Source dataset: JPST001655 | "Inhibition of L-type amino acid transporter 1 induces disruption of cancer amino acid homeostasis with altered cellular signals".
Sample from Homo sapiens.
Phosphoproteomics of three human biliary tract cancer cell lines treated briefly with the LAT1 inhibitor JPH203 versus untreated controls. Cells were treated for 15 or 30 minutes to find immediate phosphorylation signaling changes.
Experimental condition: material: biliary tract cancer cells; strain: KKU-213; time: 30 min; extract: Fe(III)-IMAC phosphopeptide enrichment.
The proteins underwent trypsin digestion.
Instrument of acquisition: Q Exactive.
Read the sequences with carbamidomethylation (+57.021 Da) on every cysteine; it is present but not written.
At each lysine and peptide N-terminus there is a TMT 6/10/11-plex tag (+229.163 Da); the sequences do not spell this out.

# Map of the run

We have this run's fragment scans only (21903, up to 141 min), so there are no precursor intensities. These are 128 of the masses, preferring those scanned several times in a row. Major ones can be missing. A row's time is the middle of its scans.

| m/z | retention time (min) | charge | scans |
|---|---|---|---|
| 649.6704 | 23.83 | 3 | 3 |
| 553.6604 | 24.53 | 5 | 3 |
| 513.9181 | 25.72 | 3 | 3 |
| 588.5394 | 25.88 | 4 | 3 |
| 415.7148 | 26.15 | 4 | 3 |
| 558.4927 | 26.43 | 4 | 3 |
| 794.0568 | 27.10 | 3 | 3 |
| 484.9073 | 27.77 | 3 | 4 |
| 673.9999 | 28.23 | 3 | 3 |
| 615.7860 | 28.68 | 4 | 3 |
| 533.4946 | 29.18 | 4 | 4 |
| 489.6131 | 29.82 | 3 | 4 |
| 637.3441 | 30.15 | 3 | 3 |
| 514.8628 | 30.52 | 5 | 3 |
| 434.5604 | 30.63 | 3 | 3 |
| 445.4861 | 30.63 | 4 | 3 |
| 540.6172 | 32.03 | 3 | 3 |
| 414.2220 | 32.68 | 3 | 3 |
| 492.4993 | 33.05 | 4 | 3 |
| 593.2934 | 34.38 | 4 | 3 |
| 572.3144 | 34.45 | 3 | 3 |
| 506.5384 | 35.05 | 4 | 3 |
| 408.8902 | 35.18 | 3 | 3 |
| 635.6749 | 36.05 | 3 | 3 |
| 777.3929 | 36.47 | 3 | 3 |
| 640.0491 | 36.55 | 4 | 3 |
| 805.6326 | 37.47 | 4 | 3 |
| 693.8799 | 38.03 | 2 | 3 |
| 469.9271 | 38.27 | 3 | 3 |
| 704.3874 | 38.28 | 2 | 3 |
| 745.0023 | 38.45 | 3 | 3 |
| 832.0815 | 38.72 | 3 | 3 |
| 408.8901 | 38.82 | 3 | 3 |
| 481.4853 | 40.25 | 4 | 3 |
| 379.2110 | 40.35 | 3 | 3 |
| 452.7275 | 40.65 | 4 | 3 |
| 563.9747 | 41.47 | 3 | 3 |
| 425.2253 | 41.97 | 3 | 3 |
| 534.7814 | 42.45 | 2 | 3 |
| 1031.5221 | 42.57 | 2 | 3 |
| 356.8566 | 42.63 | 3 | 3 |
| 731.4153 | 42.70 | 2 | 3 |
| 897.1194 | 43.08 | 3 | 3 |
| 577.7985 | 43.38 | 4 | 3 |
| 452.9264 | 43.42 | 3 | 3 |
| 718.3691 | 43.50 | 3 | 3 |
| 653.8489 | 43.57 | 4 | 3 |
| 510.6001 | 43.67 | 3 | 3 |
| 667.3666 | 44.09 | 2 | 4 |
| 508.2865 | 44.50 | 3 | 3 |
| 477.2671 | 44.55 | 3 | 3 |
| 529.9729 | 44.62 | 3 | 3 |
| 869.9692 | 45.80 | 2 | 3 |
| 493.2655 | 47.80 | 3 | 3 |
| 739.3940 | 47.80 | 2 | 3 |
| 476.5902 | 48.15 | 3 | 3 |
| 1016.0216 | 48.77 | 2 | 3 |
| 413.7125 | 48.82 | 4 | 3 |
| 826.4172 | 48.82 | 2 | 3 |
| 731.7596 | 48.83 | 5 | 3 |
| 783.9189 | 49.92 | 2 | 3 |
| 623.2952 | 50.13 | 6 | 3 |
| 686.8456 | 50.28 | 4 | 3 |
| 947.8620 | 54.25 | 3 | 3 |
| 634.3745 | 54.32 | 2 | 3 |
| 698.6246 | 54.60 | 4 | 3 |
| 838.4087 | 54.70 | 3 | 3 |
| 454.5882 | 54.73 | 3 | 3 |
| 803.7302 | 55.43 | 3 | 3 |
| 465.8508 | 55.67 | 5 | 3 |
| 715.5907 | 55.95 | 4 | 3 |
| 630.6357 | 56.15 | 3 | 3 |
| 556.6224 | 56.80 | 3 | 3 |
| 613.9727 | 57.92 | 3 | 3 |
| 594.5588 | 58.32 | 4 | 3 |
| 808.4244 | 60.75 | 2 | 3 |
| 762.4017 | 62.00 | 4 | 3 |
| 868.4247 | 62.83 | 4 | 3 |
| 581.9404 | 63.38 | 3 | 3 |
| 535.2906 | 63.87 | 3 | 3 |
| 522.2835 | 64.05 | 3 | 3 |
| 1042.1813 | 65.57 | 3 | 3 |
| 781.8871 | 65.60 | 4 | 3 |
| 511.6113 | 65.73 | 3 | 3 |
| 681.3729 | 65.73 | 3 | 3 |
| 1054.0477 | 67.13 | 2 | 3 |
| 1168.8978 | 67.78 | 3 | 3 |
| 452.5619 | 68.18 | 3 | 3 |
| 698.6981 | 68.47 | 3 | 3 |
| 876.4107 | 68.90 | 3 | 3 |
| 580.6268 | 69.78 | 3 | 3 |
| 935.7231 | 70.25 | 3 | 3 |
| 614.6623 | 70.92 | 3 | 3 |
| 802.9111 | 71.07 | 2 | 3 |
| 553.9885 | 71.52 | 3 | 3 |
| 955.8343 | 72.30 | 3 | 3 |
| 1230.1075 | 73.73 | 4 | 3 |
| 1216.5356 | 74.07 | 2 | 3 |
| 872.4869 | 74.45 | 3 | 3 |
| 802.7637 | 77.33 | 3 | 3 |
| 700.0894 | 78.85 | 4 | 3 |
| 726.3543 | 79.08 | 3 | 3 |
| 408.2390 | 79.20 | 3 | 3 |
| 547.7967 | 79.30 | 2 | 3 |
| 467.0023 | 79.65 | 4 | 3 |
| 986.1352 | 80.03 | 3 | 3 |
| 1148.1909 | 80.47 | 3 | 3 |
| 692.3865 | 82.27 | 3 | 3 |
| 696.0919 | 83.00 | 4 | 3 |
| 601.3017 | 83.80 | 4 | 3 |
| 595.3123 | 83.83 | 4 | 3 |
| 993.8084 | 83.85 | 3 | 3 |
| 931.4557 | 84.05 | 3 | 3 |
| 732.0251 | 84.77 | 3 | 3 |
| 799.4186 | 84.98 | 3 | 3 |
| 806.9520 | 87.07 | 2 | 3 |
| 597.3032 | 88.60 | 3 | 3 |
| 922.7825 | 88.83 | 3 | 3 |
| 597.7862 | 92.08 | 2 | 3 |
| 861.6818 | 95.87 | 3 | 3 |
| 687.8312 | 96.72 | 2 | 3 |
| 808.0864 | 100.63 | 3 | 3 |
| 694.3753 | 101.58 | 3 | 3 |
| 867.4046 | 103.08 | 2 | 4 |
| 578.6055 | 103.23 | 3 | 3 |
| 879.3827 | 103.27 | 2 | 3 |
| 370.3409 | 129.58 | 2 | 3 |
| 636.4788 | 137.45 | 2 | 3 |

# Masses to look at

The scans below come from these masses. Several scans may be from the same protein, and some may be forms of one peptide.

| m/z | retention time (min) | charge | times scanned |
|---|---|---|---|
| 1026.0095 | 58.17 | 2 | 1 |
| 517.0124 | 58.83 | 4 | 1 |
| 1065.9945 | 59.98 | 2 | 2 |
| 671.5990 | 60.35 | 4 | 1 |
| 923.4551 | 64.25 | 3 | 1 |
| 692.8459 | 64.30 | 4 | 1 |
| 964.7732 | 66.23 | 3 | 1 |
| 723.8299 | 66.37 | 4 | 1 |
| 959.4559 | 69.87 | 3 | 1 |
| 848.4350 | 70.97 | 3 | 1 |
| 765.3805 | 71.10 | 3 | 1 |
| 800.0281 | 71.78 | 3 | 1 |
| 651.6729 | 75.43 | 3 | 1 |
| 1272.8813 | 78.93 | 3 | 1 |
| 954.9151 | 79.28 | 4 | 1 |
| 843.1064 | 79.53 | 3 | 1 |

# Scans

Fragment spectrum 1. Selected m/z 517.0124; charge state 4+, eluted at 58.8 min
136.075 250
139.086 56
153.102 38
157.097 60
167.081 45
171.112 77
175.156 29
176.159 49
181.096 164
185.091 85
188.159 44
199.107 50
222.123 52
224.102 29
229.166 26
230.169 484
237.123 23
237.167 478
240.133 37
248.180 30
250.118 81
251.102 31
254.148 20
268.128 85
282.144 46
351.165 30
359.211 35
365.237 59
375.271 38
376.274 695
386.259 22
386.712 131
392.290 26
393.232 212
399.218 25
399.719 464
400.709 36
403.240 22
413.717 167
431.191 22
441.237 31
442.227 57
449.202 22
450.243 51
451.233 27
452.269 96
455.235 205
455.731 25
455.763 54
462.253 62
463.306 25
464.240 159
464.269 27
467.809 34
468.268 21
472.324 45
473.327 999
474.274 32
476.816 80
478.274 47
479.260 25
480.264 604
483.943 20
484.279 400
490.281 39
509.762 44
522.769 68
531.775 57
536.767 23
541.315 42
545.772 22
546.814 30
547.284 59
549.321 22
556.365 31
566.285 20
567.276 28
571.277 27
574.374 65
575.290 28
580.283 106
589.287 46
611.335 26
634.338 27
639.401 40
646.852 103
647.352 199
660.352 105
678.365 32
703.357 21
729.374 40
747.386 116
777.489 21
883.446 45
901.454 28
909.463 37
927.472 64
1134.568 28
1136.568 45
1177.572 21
Ranking:
* YSPTS[+79.9663]PTYSPTTPK 60%
* YSPTSPTYS[+79.9663]PTTPK 25%
* YSPTSPT[+79.9663]YSPTTPK 5%
Protein: DNA-directed RNA polymerase II subunit RPB1 (POLR2A, P24928)
Explained peaks, taking the likeliest candidate:
mz,ion
376.27,y(1)
473.33,y(2)
237.17,y(2)(2+)
574.37,y(3)
393.23,b(1)
480.26,b(2)
678.37,b(4)
556.37,y(3)-H2O
462.25,b(2)-H2O
660.35,b(4)-H2O
747.39,b(5)-H3PO4
365.24,a(1)
452.27,a(2)
549.32,a(3)
157.10,internal SP-CO
167.08,internal SP-H2O
171.11,internal PT-CO
181.10,internal PT-H2O
185.09,internal SP
199.11,internal PT
251.10,internal YS
449.20,internal PTYS
136.08,imm. Y
230.17,whole tag

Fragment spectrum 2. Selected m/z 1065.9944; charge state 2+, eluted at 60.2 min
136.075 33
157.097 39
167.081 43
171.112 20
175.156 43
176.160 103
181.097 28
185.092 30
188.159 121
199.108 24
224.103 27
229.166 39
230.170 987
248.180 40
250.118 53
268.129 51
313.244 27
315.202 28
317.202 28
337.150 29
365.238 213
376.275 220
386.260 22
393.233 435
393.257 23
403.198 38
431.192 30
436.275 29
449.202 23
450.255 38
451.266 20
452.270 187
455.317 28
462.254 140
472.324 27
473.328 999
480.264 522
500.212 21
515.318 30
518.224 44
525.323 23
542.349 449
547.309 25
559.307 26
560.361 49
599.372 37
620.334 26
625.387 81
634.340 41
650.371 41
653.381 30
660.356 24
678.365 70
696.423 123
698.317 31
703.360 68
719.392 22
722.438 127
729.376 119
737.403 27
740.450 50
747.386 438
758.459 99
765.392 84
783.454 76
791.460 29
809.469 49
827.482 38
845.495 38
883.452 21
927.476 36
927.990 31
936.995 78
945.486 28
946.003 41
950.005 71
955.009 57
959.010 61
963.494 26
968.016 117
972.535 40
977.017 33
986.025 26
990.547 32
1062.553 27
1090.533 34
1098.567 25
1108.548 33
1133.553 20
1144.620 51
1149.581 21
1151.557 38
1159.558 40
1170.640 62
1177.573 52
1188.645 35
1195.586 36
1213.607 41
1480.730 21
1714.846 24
Ranking:
* YSPTS[+79.9663]PTYS[+79.9663]PTSPK 75%
* YSPTS[+79.9663]PTYSPTS[+79.9663]PK 15%
* YSPTS[+79.9663]PTYSPT[+79.9663]SPK 5%
Protein: DNA-directed RNA polymerase II subunit RPB1 (POLR2A, P24928)
Explained peaks, taking the likeliest candidate:
mz,ion
376.28,y(1)
473.33,y(2)
560.36,y(3)
758.46,y(5)
393.23,b(1)
480.26,b(2)
678.37,b(4)
455.32,y(2)-H2O
542.35,y(3)-H2O
740.45,y(5)-H2O
827.48,y(6)-H3PO4
990.55,y(7)-H3PO4
1188.65,y(9)-H3PO4
462.25,b(2)-H2O
559.31,b(3)-H2O
660.36,b(4)-H2O
747.39,b(5)-H3PO4
945.49,b(7)-H3PO4
1108.55,b(8)-H3PO4
365.24,a(1)
452.27,a(2)
650.37,a(4)
157.10,internal SP-CO
167.08,internal SP-H2O
171.11,internal PT-CO
181.10,internal PT-H2O
185.09,internal SP
199.11,internal PT
136.08,imm. Y
230.17,whole tag

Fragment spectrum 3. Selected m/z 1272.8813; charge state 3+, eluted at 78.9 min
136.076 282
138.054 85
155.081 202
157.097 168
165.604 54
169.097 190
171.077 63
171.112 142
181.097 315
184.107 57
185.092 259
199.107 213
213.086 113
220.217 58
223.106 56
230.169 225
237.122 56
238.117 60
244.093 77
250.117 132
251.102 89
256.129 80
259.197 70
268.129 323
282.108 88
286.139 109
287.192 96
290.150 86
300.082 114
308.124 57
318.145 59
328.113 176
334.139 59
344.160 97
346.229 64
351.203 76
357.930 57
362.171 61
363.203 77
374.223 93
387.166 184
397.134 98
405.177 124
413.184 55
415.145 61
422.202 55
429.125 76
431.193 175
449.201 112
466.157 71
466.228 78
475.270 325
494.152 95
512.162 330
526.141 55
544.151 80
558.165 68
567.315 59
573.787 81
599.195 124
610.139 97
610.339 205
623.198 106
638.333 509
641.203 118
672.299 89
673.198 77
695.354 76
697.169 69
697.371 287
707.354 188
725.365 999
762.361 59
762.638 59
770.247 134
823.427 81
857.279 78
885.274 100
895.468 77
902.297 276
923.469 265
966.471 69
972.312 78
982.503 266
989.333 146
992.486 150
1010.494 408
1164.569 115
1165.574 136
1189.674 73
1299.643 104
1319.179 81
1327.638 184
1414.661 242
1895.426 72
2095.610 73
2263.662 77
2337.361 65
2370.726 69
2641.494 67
Ranking:
* GSTYSPTSPGYSPTSPTYSLTSPAISPDDS[+79.9663]DEEN 40%
* GSTYSPTSPGYSPTSPTYSLTSPAIS[+79.9663]PDDSDEEN 35%
* GSTYSPTSPGYSPTSPTYSLTS[+79.9663]PAISPDDSDEEN 5%
* another sequence or form 20%
Protein: DNA-directed RNA polymerase II subunit RPB1 (POLR2A, P24928), if the peptide is right
Explained peaks, taking the likeliest candidate:
mz,ion
287.19,b(1)
374.22,b(2)
475.27,b(3)
638.33,b(4)
725.37,b(5)
923.47,b(7)
1010.49,b(8)
1164.57,b(10)
1327.64,b(11)
1414.66,b(12)
244.09,y(2)-H2O
902.30,y(8)-H3PO4
989.33,y(9)-H3PO4
707.35,b(5)-H2O
992.49,b(8)-H2O
259.20,a(1)
346.23,a(2)
610.34,a(4)
697.37,a(5)
895.47,a(7)
982.50,a(8)
1299.64,a(11)
238.12,internal SPA-H2O
256.13,internal SPA
268.13,internal SPT-H2O
286.14,internal SPT
308.12,internal GYS
318.15,internal PGY
328.11,internal PDD
344.16,internal PTY-H2O
362.17,internal PTY
405.18,internal SPGY
415.15,internal SPDD
449.20,internal TYSP
610.14,internal PDDS[+79.9663]D
136.08,imm. Y
230.17,whole tag
1165.57,b(10) M+1

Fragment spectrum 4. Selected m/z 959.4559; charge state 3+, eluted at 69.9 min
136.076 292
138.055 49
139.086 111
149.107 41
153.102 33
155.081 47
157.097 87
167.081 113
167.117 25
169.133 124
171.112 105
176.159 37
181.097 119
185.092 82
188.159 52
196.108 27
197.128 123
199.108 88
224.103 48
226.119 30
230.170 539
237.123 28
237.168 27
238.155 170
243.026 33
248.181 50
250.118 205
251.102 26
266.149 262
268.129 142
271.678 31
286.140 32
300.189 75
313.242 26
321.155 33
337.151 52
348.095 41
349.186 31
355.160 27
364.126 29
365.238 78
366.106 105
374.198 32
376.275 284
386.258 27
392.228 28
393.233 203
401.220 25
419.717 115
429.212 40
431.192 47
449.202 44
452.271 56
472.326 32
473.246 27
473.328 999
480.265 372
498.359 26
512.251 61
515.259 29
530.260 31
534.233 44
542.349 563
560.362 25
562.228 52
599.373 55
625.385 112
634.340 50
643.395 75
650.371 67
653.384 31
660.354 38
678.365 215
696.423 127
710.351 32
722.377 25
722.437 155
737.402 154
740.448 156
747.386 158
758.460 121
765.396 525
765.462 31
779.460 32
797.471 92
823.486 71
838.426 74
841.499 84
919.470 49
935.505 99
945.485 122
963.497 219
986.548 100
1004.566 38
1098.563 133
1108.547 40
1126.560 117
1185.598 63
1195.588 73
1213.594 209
Ranking:
* YSPTSPTYSPTS[+79.9663]PVYTPTS[+79.9663]PK 75%
* YSPTSPTYSPT[+79.9663]SPVYTPTS[+79.9663]PK 10%
Protein: DNA-directed RNA polymerase II subunit RPB1 (POLR2A, P24928)
Explained peaks, taking the likeliest candidate:
mz,ion
376.28,y(1)
473.33,y(2)
237.17,y(2)(2+)
838.43,y(5)
419.72,y(5)(2+)
393.23,b(1)
480.27,b(2)
678.37,b(4)
765.40,b(5)
963.50,b(7)
1126.56,b(8)
1213.59,b(9)
542.35,y(3)-H3PO4
271.68,y(3)-H3PO4(2+)
643.40,y(4)-H3PO4
740.45,y(5)-H3PO4
841.50,y(6)-H3PO4
1004.57,y(7)-H3PO4
660.35,b(4)-H2O
747.39,b(5)-H2O
945.49,b(7)-H2O
1108.55,b(8)-H2O
1195.59,b(9)-H2O
365.24,a(1)
452.27,a(2)
650.37,a(4)
737.40,a(5)
935.51,a(7)
1098.56,a(8)
1185.60,a(9)
157.10,internal SP-CO
167.08,internal SP-H2O
169.13,internal PV-CO
171.11,internal PT-CO
181.10,internal PT-H2O
185.09,internal SP
197.13,internal PV
199.11,internal PT
251.10,internal YS
268.13,internal SPT-H2O
286.14,internal SPT
348.10,internal PTS[+79.9663]-H2O
364.13,internal S[+79.9663]PV
366.11,internal PTS[+79.9663]
449.20,internal SPTY
562.23,internal PTS[+79.9663]PV
136.08,imm. Y
230.17,whole tag

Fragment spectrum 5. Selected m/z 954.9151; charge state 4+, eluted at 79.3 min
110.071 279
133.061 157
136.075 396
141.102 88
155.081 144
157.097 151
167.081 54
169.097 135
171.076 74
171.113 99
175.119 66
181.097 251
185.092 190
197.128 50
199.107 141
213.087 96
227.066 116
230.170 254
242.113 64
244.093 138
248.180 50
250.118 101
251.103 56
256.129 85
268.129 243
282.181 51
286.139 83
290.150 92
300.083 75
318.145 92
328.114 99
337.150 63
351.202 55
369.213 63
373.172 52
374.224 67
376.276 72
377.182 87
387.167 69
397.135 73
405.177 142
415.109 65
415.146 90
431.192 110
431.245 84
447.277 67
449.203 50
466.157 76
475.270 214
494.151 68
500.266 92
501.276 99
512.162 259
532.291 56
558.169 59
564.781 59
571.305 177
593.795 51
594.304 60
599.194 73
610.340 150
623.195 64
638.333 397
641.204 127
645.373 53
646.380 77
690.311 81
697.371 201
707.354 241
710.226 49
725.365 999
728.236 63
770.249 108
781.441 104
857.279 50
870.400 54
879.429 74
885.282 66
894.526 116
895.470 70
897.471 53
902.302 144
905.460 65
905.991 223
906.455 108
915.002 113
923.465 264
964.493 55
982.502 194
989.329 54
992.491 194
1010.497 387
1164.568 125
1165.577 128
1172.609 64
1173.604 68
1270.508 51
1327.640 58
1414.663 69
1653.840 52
Ranking:
* GSTYSPTSPGYSPTSPTYSLTSPAISPDDS[+79.9663]DEEN 50%
* GSTYSPTSPGYSPTSPTYSLTSPAIS[+79.9663]PDDSDEEN 30%
* another sequence or form 20%
Protein: DNA-directed RNA polymerase II subunit RPB1 (POLR2A, P24928), if the peptide is right
Explained peaks, taking the likeliest candidate:
mz,ion
133.06,y(1)
374.22,b(2)
475.27,b(3)
638.33,b(4)
725.37,b(5)
923.47,b(7)
1010.50,b(8)
1164.57,b(10)
1327.64,b(11)
1414.66,b(12)
244.09,y(2)-H2O
902.30,y(8)-H3PO4
989.33,y(9)-H3PO4
1270.51,y(12)-H3PO4
707.35,b(5)-H2O
905.46,b(7)-H2O
992.49,b(8)-H2O
447.28,a(3)
610.34,a(4)
697.37,a(5)
895.47,a(7)
982.50,a(8)
242.11,internal SPG
256.13,internal SPA
268.13,internal SPT-H2O
282.18,internal PAI
286.14,internal SPT
318.15,internal PGY
328.11,internal PDD
369.21,internal SPAI
373.17,internal SPTS
405.18,internal SPGY
415.15,internal SPDD
449.20,internal TYSP
136.08,imm. Y
230.17,whole tag
1165.58,b(10) M+1

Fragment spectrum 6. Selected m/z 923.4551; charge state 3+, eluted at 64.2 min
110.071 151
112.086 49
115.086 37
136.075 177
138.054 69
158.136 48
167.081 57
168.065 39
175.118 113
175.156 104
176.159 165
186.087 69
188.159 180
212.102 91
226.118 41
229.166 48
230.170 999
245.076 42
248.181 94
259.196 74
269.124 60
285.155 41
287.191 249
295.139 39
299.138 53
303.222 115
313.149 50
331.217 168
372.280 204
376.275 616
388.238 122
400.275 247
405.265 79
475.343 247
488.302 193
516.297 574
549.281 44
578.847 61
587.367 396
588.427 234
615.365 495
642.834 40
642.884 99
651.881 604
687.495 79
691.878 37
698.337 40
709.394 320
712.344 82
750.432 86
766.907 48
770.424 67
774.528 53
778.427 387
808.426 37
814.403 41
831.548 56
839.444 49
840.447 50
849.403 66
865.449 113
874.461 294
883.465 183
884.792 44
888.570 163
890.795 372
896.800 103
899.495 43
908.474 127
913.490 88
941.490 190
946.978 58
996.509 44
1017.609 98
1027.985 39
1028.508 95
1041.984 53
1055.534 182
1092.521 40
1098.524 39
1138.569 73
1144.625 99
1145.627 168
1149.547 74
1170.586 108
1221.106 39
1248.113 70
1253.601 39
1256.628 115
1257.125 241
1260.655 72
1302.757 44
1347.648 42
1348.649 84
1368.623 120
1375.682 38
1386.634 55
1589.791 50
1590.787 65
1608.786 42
Ranking:
* TGQVYYNT[+79.9663]DDEREGGSVLVK 99%
Protein: Grainyhead-like protein 2 homolog (GRHL2, Q6ISB3)
Explained peaks:
mz,ion
376.28,y(1)
475.34,y(2)
588.43,y(3)
687.50,y(4)
774.53,y(5)
831.55,y(6)
888.57,y(7)
1017.61,y(8)
1302.76,y(10)
651.88,y(10)(2+)
709.39,y(11)(2+)
766.91,y(12)(2+)
331.22,b(1)
388.24,b(2)
516.30,b(3)
615.37,b(4)
778.43,b(5)
941.49,b(6)
1055.53,b(7)
578.85,y(9)-NH3(2+)
808.43,y(13)-H3PO4(2+)
865.45,y(14)-H3PO4(2+)
946.98,y(15)-H3PO4(2+)
1028.51,y(16)-H3PO4(2+)
1170.59,y(19)-H3PO4(2+)
1138.57,b(8)-H3PO4
1253.60,b(9)-H3PO4
1368.62,b(10)-H3PO4
1041.98,b(17)-H3PO4(2+)
1098.52,b(18)-H3PO4(2+)
303.22,a(1)
488.30,a(3)
587.37,a(4)
750.43,a(5)
913.49,a(6)
890.80,prec-H3PO4(3+)
186.09,internal GQ
245.08,internal DE
285.16,internal GQV
112.09,imm. R-NH3
136.08,imm. Y
230.17,whole tag

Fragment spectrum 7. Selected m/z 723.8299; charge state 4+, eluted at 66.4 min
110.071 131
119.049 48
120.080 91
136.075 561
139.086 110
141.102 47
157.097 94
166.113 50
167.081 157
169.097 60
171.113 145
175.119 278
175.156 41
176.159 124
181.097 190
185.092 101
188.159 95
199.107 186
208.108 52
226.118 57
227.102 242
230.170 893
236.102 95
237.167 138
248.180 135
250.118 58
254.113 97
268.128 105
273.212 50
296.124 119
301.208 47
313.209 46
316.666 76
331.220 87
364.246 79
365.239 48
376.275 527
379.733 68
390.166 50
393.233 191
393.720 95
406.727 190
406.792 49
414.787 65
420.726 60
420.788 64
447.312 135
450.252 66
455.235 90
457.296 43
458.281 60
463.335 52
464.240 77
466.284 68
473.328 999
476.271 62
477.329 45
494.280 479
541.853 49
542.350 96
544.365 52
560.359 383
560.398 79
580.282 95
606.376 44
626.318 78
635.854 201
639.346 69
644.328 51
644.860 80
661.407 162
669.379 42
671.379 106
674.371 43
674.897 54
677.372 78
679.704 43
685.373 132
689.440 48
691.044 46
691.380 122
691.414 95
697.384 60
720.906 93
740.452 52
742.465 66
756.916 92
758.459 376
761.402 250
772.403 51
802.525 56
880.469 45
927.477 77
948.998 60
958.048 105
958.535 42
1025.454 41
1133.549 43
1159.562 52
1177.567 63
Ranking:
* YTPTS[+79.9663]PSYS[+79.9663]PSSPEYTPTSPK 25%
* YTPTS[+79.9663]PSYSPSS[+79.9663]PEYTPTSPK 15%
* YTPTS[+79.9663]PS[+79.9663]YSPSSPEYTPTSPK 10%
* YTPT[+79.9663]SPSYS[+79.9663]PSSPEYTPTSPK 5%
* another sequence or form 45%
Protein: DNA-directed RNA polymerase II subunit RPB1 (POLR2A, P24928), if the peptide is right
Explained peaks, taking the likeliest candidate:
mz,ion
376.28,y(1)
473.33,y(2)
237.17,y(2)(2+)
560.36,y(3)
661.41,y(4)
758.46,y(5)
379.73,y(5)(2+)
393.23,b(1)
494.28,b(2)
542.35,y(3)-H2O
740.45,y(5)-H2O
476.27,b(2)-H2O
674.37,b(4)-H2O
761.40,b(5)-H3PO4
1025.45,b(7)-H2O
365.24,a(1)
466.28,a(2)
390.17,internal PEY
136.08,imm. Y
230.17,whole tag

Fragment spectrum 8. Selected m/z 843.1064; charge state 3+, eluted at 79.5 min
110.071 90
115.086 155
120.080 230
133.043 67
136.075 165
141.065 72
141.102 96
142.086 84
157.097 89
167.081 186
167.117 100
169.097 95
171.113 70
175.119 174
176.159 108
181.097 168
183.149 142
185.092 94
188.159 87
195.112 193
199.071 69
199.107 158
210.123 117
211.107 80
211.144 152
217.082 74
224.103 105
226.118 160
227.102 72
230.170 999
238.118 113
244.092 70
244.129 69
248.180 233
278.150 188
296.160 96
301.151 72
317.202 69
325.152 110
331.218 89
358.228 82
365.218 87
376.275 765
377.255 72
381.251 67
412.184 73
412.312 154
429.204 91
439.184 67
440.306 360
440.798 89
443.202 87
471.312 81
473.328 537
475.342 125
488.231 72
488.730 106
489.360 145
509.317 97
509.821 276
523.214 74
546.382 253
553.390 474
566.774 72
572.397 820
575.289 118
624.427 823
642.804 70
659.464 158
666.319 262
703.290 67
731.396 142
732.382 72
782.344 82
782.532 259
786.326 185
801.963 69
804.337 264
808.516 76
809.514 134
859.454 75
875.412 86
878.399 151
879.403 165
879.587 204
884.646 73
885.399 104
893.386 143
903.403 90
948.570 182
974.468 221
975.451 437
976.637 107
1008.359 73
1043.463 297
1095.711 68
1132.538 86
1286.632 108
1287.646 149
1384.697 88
Ranking:
* QLMEQDASSS[+79.9663]PSAQVIGLK 65%
* QLMEQDASSSPS[+79.9663]AQVIGLK 15%
* QLMEQDASS[+79.9663]SPSAQVIGLK 10%
Protein: Oxysterol-binding protein-related protein 3 (OSBPL3, Q9H4L5)
Explained peaks, taking the likeliest candidate:
mz,ion
376.28,y(1)
489.36,y(2)
546.38,y(3)
659.46,y(4)
358.23,b(1)
471.31,b(2)
731.40,b(4)
859.45,b(5)
230.17,whole tag

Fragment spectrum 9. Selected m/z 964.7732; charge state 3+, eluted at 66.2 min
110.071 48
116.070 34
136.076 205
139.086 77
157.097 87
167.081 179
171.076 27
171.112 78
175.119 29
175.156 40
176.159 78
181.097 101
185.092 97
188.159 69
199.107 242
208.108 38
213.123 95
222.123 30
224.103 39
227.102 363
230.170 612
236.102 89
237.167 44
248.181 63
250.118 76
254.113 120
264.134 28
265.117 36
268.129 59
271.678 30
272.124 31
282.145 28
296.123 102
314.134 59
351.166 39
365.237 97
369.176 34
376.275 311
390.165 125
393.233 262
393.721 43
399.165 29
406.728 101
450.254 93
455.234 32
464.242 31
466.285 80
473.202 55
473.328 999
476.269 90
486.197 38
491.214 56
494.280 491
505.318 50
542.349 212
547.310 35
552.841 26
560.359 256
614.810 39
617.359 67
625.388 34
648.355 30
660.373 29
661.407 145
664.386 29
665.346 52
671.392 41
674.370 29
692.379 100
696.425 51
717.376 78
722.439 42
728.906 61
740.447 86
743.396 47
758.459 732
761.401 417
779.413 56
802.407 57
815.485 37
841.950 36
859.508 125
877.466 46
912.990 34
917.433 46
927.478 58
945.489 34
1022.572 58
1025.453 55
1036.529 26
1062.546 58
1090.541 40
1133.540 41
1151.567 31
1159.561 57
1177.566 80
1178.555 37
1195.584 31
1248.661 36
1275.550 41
Ranking:
* YTPTS[+79.9663]PSYSPSS[+79.9663]PEYTPTSPK 30%
* YTPTS[+79.9663]PSYS[+79.9663]PSSPEYTPTSPK 20%
* YTPTSPS[+79.9663]YSPSS[+79.9663]PEYTPTSPK 15%
* YTPTSPS[+79.9663]YS[+79.9663]PSSPEYTPTSPK 10%
* another sequence or form 25%
Protein: DNA-directed RNA polymerase II subunit RPB1 (POLR2A, P24928), if the peptide is right
Explained peaks, taking the likeliest candidate:
mz,ion
376.28,y(1)
473.33,y(2)
237.17,y(2)(2+)
560.36,y(3)
661.41,y(4)
758.46,y(5)
859.51,y(6)
1022.57,y(7)
1248.66,y(9)
393.23,b(1)
494.28,b(2)
692.38,b(4)
542.35,y(3)-H2O
271.68,y(3)-H2O(2+)
740.45,y(5)-H2O
476.27,b(2)-H2O
674.37,b(4)-H2O
761.40,b(5)-H3PO4
945.49,b(7)-H3PO4
1025.45,b(7)-H2O
1195.58,b(9)-H3PO4
1275.55,b(9)-H2O
365.24,a(1)
466.29,a(2)
664.39,a(4)
157.10,internal PS-CO
167.08,internal PS-H2O
171.11,internal TP-CO
181.10,internal TP-H2O
185.09,internal PS
199.11,internal TP
227.10,internal PE
254.11,internal SPS-H2O
265.12,internal YT
272.12,internal SPS
390.17,internal PEY
491.21,internal PEYT
136.08,imm. Y
230.17,whole tag

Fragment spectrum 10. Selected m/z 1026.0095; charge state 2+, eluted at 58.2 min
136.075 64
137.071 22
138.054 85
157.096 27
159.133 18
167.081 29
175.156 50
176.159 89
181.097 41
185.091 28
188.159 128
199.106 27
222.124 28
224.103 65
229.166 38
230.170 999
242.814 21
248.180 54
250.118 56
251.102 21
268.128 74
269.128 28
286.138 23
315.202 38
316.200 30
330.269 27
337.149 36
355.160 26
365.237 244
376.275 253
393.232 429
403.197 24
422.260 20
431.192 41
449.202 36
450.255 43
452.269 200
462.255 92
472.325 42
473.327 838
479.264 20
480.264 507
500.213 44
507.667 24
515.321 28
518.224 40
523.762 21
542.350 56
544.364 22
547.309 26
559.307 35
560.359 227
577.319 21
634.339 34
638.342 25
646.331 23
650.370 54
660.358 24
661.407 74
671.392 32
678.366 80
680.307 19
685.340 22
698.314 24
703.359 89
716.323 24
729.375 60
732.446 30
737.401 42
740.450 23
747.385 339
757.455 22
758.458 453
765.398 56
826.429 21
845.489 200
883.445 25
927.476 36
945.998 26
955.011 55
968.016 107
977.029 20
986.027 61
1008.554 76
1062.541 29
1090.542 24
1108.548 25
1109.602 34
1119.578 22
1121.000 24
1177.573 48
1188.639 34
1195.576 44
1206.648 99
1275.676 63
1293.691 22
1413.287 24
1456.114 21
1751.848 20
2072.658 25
Ranking:
* YSPTS[+79.9663]PTYSPTSPK 98%
Protein: DNA-directed RNA polymerase II subunit RPB1 (POLR2A, P24928)
Explained peaks:
mz,ion
376.28,y(1)
473.33,y(2)
560.36,y(3)
661.41,y(4)
758.46,y(5)
845.49,y(6)
1008.55,y(7)
1109.60,y(8)
1206.65,y(9)
393.23,b(1)
480.26,b(2)
577.32,b(3)
678.37,b(4)
542.35,y(3)-H2O
740.45,y(5)-H2O
1188.64,y(9)-H2O
1275.68,y(10)-H3PO4
638.34,y(10)-H3PO4(2+)
462.26,b(2)-H2O
559.31,b(3)-H2O
660.36,b(4)-H2O
747.39,b(5)-H3PO4
1108.55,b(8)-H3PO4
1195.58,b(9)-H3PO4
365.24,a(1)
452.27,a(2)
650.37,a(4)
157.10,internal SP-CO
167.08,internal SP-H2O
181.10,internal PT-H2O
185.09,internal SP
199.11,internal PT
251.10,internal YS
268.13,internal SPT-H2O
286.14,internal SPT
449.20,internal PTYS
136.08,imm. Y
230.17,whole tag

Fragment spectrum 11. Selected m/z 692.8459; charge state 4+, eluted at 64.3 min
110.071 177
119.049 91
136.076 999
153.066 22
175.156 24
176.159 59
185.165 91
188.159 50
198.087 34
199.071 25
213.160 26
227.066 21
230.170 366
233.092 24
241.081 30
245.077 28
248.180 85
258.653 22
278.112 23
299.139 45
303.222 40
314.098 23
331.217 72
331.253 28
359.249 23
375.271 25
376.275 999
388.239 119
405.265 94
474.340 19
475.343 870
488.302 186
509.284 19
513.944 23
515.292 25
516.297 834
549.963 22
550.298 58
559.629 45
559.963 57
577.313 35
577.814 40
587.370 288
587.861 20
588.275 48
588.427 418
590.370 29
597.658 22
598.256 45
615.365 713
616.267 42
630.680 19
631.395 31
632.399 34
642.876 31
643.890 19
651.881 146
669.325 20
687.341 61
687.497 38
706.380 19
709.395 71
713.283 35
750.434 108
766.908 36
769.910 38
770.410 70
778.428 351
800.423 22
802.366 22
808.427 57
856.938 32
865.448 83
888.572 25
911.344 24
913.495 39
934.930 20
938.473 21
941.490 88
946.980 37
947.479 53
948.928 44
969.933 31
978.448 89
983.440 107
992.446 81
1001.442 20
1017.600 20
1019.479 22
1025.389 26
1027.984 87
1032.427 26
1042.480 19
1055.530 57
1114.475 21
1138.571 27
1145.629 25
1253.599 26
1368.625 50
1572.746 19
Same neutral mass as scan 6, in a different charge state and at about the same time. Shared peaks include scan 6's y(1), y(2), y(3), y(4), y(7), y(10)(2+), y(11)(2+) and y(12)(2+).
Ranking:
* TGQVYYNT[+79.9663]DDEREGGSVLVK 99%
Protein: Grainyhead-like protein 2 homolog (GRHL2, Q6ISB3)
Explained peaks:
mz,ion
376.28,y(1)
475.34,y(2)
588.43,y(3)
687.50,y(4)
888.57,y(7)
651.88,y(10)(2+)
709.40,y(11)(2+)
766.91,y(12)(2+)
331.22,b(1)
388.24,b(2)
516.30,b(3)
615.37,b(4)
778.43,b(5)
941.49,b(6)
1055.53,b(7)
359.25,y(1)-NH3
642.88,y(10)-H2O(2+)
808.43,y(13)-H3PO4(2+)
865.45,y(14)-H3PO4(2+)
946.98,y(15)-H3PO4(2+)
1138.57,b(8)-H3PO4
1253.60,b(9)-H3PO4
1368.63,b(10)-H3PO4
948.93,b(15)-H3PO4(2+)
992.45,b(16)-H3PO4(2+)
1032.43,b(16)-H2O(2+)
303.22,a(1)
488.30,a(3)
587.37,a(4)
750.43,a(5)
913.50,a(6)
185.17,internal VL-CO
213.16,internal VL
227.07,internal DE-H2O
245.08,internal DE
278.11,internal YN
136.08,imm. Y
230.17,whole tag
947.48,y(15)-H3PO4(2+) M+1

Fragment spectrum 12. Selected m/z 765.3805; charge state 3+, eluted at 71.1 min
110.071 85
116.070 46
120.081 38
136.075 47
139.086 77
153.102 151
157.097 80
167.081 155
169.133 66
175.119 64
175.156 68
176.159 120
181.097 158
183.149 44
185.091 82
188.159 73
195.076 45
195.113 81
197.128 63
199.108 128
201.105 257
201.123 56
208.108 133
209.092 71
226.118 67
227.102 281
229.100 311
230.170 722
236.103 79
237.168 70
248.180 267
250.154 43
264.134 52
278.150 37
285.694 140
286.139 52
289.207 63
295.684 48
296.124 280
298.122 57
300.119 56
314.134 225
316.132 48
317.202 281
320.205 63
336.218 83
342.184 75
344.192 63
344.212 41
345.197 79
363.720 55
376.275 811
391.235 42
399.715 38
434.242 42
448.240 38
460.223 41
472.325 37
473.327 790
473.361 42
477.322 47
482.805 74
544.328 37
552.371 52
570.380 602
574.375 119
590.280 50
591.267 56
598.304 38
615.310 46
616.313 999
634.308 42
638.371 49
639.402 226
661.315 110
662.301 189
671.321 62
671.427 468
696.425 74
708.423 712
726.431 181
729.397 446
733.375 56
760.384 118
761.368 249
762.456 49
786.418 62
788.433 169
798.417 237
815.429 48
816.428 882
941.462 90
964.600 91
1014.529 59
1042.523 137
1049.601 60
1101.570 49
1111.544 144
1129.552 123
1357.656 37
Ranking:
* SPSDLSPESPMLSS[+79.9663]PPK 90%
Protein: Stathmin-3 (STMN3, Q9NZ72)
Explained peaks:
mz,ion
376.28,y(1)
473.33,y(2)
237.17,y(2)(2+)
570.38,y(3)
285.69,y(3)(2+)
317.20,b(1)
616.31,b(4)
729.40,b(5)
816.43,b(6)
1042.52,b(8)
1129.55,b(9)
1357.66,b(11)
552.37,y(3)-H2O
639.40,y(4)-H3PO4
320.21,y(4)-H3PO4(2+)
726.43,y(5)-H3PO4
363.72,y(5)-H3PO4(2+)
598.30,b(4)-H2O
798.42,b(6)-H2O
1111.54,b(9)-H2O
289.21,a(1)
788.43,a(6)
1014.53,a(8)
157.10,internal PS-CO
167.08,internal PS-H2O
185.09,internal PS
195.11,internal PP
199.11,internal PE-CO
201.11,internal PM-CO
201.12,internal LS
209.09,internal PE-H2O
227.10,internal PE
229.10,internal PM
296.12,internal SPE-H2O
298.12,internal SPM-H2O
300.12,internal PSD
314.13,internal SPE
316.13,internal SPM
342.18,internal PML
230.17,whole tag

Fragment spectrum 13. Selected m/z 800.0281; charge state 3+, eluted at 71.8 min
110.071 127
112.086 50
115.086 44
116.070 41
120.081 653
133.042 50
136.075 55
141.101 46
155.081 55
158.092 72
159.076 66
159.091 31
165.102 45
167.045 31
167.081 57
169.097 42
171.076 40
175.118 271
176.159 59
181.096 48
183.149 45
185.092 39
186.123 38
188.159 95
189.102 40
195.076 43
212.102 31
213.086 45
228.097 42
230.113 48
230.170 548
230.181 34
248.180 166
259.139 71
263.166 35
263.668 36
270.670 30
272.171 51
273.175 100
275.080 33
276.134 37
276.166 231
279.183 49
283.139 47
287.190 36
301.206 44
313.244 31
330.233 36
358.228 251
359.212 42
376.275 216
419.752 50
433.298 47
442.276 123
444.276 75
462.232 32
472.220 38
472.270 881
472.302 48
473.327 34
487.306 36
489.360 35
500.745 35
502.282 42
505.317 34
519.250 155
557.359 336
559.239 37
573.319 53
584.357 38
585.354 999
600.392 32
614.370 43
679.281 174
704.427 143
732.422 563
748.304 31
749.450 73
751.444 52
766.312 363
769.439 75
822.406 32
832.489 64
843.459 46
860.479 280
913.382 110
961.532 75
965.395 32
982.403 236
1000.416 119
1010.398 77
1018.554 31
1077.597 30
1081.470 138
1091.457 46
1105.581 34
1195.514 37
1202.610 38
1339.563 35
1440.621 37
Ranking:
* QNLFQTGSNVS[+79.9663]FSCGGETR 99%
Protein: Oxysterol-binding protein-related protein 3 (OSBPL3, Q9H4L5)
Explained peaks:
mz,ion
175.12,y(1)
276.17,y(2)
462.23,y(4)
519.25,y(5)
679.28,y(6)
766.31,y(7)
913.38,y(8)
358.23,b(1)
472.27,b(2)
585.35,b(3)
732.42,b(4)
860.48,b(5)
961.53,b(6)
1018.55,b(7)
1105.58,b(8)
158.09,y(1)-NH3
259.14,y(2)-NH3
748.30,y(7)-H2O
982.40,y(9)-H3PO4
1081.47,y(10)-H3PO4
1195.51,y(11)-H3PO4
1339.56,y(13)-H3PO4
1440.62,y(14)-H3PO4
843.46,b(5)-NH3
330.23,a(1)
444.28,a(2)
557.36,a(3)
704.43,a(4)
832.49,a(5)
159.08,internal TG
212.10,internal QT-H2O
230.11,internal QT
275.08,internal CGG
276.13,internal FQ
112.09,imm. R-NH3
120.08,imm. F
133.04,imm. C(cam)
230.17,whole tag

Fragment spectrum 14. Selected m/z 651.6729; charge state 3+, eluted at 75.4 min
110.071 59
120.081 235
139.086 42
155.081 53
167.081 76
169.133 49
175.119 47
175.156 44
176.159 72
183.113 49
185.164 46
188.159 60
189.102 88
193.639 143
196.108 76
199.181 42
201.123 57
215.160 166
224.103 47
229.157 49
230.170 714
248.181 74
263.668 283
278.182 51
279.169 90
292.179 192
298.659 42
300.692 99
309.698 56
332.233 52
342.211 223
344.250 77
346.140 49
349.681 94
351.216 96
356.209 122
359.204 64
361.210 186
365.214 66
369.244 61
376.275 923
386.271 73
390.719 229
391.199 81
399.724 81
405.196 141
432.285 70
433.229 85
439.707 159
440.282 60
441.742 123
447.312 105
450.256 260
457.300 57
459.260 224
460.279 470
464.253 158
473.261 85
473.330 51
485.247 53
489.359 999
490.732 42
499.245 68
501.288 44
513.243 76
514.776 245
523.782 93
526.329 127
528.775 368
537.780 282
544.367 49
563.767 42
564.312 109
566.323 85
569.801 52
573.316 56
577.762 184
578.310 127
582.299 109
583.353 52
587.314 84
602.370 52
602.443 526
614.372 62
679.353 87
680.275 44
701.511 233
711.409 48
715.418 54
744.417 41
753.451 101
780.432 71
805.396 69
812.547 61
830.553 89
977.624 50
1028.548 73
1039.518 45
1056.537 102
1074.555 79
Ranking:
* RAS[+79.9663]GQS[+79.9663]FEVILK 99%
Protein: Stathmin-3 (STMN3, Q9NZ72)
Explained peaks:
mz,ion
376.28,y(1)
489.36,y(2)
602.44,y(3)
701.51,y(4)
830.55,y(5)
977.62,y(6)
386.27,b(1)
193.64,b(1)(2+)
229.16,b(2)(2+)
405.20,b(5)(2+)
812.55,y(5)-H2O
440.28,b(2)-NH3
526.33,b(3)-H3PO4
263.67,b(3)-H3PO4(2+)
583.35,b(4)-H3PO4
292.18,b(4)-H3PO4(2+)
711.41,b(5)-H3PO4
356.21,b(5)-H3PO4(2+)
439.71,b(6)-H3PO4(2+)
513.24,b(7)-H3PO4(2+)
577.76,b(8)-H3PO4(2+)
120.08,imm. F
230.17,whole tag

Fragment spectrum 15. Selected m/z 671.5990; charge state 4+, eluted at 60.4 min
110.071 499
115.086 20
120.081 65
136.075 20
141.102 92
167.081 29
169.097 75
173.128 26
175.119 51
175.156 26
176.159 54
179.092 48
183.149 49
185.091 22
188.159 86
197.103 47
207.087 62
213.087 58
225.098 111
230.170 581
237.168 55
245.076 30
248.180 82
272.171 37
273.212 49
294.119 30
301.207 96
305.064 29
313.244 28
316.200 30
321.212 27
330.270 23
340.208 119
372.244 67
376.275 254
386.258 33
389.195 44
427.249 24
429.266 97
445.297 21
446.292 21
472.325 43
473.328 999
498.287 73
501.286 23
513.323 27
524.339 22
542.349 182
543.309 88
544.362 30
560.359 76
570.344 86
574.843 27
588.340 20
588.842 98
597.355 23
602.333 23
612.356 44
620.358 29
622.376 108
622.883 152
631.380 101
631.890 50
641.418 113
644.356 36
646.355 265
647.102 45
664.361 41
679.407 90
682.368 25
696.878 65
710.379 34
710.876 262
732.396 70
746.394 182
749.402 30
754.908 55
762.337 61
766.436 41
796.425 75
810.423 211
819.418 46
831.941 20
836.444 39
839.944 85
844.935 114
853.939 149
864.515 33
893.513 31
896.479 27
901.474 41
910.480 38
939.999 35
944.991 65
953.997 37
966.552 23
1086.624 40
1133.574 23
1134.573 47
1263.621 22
Ranking:
* AQNEFKDEAQSLSHS[+79.9663]PK 98%
Protein: PDZ domain-containing protein 8 (PDZD8, Q8NEN9)
Explained peaks:
mz,ion
376.28,y(1)
473.33,y(2)
237.17,y(2)(2+)
389.20,y(4)(2+)
1263.62,y(9)
301.21,b(1)
429.27,b(2)
543.31,b(3)
819.42,b(5)
588.84,b(6)(2+)
646.36,b(7)(2+)
710.88,b(8)(2+)
746.39,b(9)(2+)
810.42,b(10)(2+)
853.94,b(11)(2+)
910.48,b(12)(2+)
954.00,b(13)(2+)
542.35,y(3)-H3PO4
679.41,y(4)-H3PO4
340.21,y(4)-H3PO4(2+)
766.44,y(5)-H3PO4
966.55,y(7)-H3PO4
844.94,b(11)-H2O(2+)
901.47,b(12)-H2O(2+)
944.99,b(13)-H2O(2+)
273.21,a(1)
647.10,prec-H3PO4(4+)
197.10,internal SH-CO
207.09,internal SH-H2O
225.10,internal SH
245.08,internal DE
305.06,internal HS[+79.9663]
602.33,internal KDE
620.36,internal FKD
749.40,internal EFKD
110.07,imm. H
120.08,imm. F
230.17,whole tag

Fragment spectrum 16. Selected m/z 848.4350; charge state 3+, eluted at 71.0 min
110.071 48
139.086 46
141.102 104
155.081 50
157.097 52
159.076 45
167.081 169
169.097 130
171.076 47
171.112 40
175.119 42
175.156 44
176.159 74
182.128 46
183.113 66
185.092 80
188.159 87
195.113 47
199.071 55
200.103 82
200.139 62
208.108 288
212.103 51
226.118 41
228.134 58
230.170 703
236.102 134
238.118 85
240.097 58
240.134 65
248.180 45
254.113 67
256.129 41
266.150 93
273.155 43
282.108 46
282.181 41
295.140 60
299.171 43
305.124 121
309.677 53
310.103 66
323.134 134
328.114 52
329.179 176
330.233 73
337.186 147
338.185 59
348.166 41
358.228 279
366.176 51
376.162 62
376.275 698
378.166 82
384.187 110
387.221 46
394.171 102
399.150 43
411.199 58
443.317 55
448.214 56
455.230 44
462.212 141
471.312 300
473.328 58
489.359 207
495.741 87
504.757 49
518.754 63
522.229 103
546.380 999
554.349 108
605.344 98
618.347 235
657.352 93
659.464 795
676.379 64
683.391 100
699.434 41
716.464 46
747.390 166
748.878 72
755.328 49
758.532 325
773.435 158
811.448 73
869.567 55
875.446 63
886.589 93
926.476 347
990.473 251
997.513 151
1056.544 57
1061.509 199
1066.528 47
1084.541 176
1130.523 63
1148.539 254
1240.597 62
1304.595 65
Ranking:
* QLM[+15.9949]EQDASSS[+79.9663]PSAQVIGLK 75%
* QLM[+15.9949]EQDASS[+79.9663]SPSAQVIGLK 10%
* QLM[+15.9949]EQDASSSPS[+79.9663]AQVIGLK 10%
Protein: Oxysterol-binding protein-related protein 3 (OSBPL3, Q9H4L5)
Explained peaks, taking the likeliest candidate:
mz,ion
376.28,y(1)
489.36,y(2)
546.38,y(3)
659.46,y(4)
330.23,y(4)(2+)
758.53,y(5)
886.59,y(6)
358.23,b(1)
471.31,b(2)
618.35,b(3)
747.39,b(4)
875.45,b(5)
990.47,b(6)
1061.51,b(7)
1148.54,b(8)
869.57,y(6)-NH3
554.35,b(3)-CH4SO
683.39,b(4)-CH4SO
811.45,b(5)-CH4SO
926.48,b(6)-CH4SO
997.51,b(7)-CH4SO
1084.54,b(8)-CH4SO
1130.52,b(8)-H2O
1304.60,b(10)-H3PO4
443.32,a(2)
157.10,internal PS-CO
159.08,internal AS
167.08,internal PS-H2O
171.11,internal IG
185.09,internal PS
200.10,internal AQ
200.14,internal QV-CO
228.13,internal QV
238.12,internal PSA-H2O
256.13,internal PSA
299.17,internal AQV
384.19,internal PSAQ
230.17,whole tag

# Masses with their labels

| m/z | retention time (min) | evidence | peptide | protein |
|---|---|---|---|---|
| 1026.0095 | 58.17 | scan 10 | YSPTS[+79.9663]PTYSPTSPK | POLR2A |
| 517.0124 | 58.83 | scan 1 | YSPTS[+79.9663]PTYSPTTPK (site uncertain) | POLR2A |
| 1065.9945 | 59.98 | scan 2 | YSPTS[+79.9663]PTYS[+79.9663]PTSPK (site uncertain) | POLR2A |
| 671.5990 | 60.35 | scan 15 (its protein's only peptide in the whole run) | AQNEFKDEAQSLSHS[+79.9663]PK | PDZD8 (rests on one peptide) |
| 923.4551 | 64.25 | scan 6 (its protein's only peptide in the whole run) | TGQVYYNT[+79.9663]DDEREGGSVLVK | GRHL2 (rests on one peptide) |
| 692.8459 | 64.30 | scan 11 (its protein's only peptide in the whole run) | TGQVYYNT[+79.9663]DDEREGGSVLVK | GRHL2 (rests on one peptide) |
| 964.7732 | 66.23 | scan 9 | YTPTS[+79.9663]PSYSPSS[+79.9663]PEYTPTSPK (only a guess) | POLR2A, if the peptide is right |
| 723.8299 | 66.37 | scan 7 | YTPTS[+79.9663]PSYS[+79.9663]PSSPEYTPTSPK (only a guess) | POLR2A, if the peptide is right |
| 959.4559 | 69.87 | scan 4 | YSPTSPTYSPTS[+79.9663]PVYTPTS[+79.9663]PK (site uncertain) | POLR2A |
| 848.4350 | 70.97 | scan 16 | QLM[+15.9949]EQDASSS[+79.9663]PSAQVIGLK (site uncertain) | OSBPL3 |
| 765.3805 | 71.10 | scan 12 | SPSDLSPESPMLSS[+79.9663]PPK | STMN3 |
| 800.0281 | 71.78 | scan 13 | QNLFQTGSNVS[+79.9663]FSCGGETR | OSBPL3 |
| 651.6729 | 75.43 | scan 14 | RAS[+79.9663]GQS[+79.9663]FEVILK | STMN3 |
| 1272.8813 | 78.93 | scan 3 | GSTYSPTSPGYSPTSPTYSLTSPAISPDDS[+79.9663]DEEN (only a guess) | POLR2A, if the peptide is right |
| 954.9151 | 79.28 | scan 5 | GSTYSPTSPGYSPTSPTYSLTSPAISPDDS[+79.9663]DEEN (only a guess) | POLR2A, if the peptide is right |
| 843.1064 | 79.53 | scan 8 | QLMEQDASSS[+79.9663]PSAQVIGLK (site uncertain) | OSBPL3 |

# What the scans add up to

- Scans 1, 2, 4 and 10: 3 peptides of DNA-directed RNA polymerase II subunit RPB1 (POLR2A, P24928). These scans cover residues 1874-1922 of its 1970 residues. Scans 3, 5, 7 and 9 may belong here too.
- Scans 8, 13 and 16: 2 peptides of Oxysterol-binding protein-related protein 3 (OSBPL3, Q9H4L5). These scans cover residues 190-208 and 363-381 of its 887 residues.
- Scans 12 and 14: 2 peptides of Stathmin-3 (STMN3, Q9NZ72). These scans cover residues 48-76 of its 180 residues.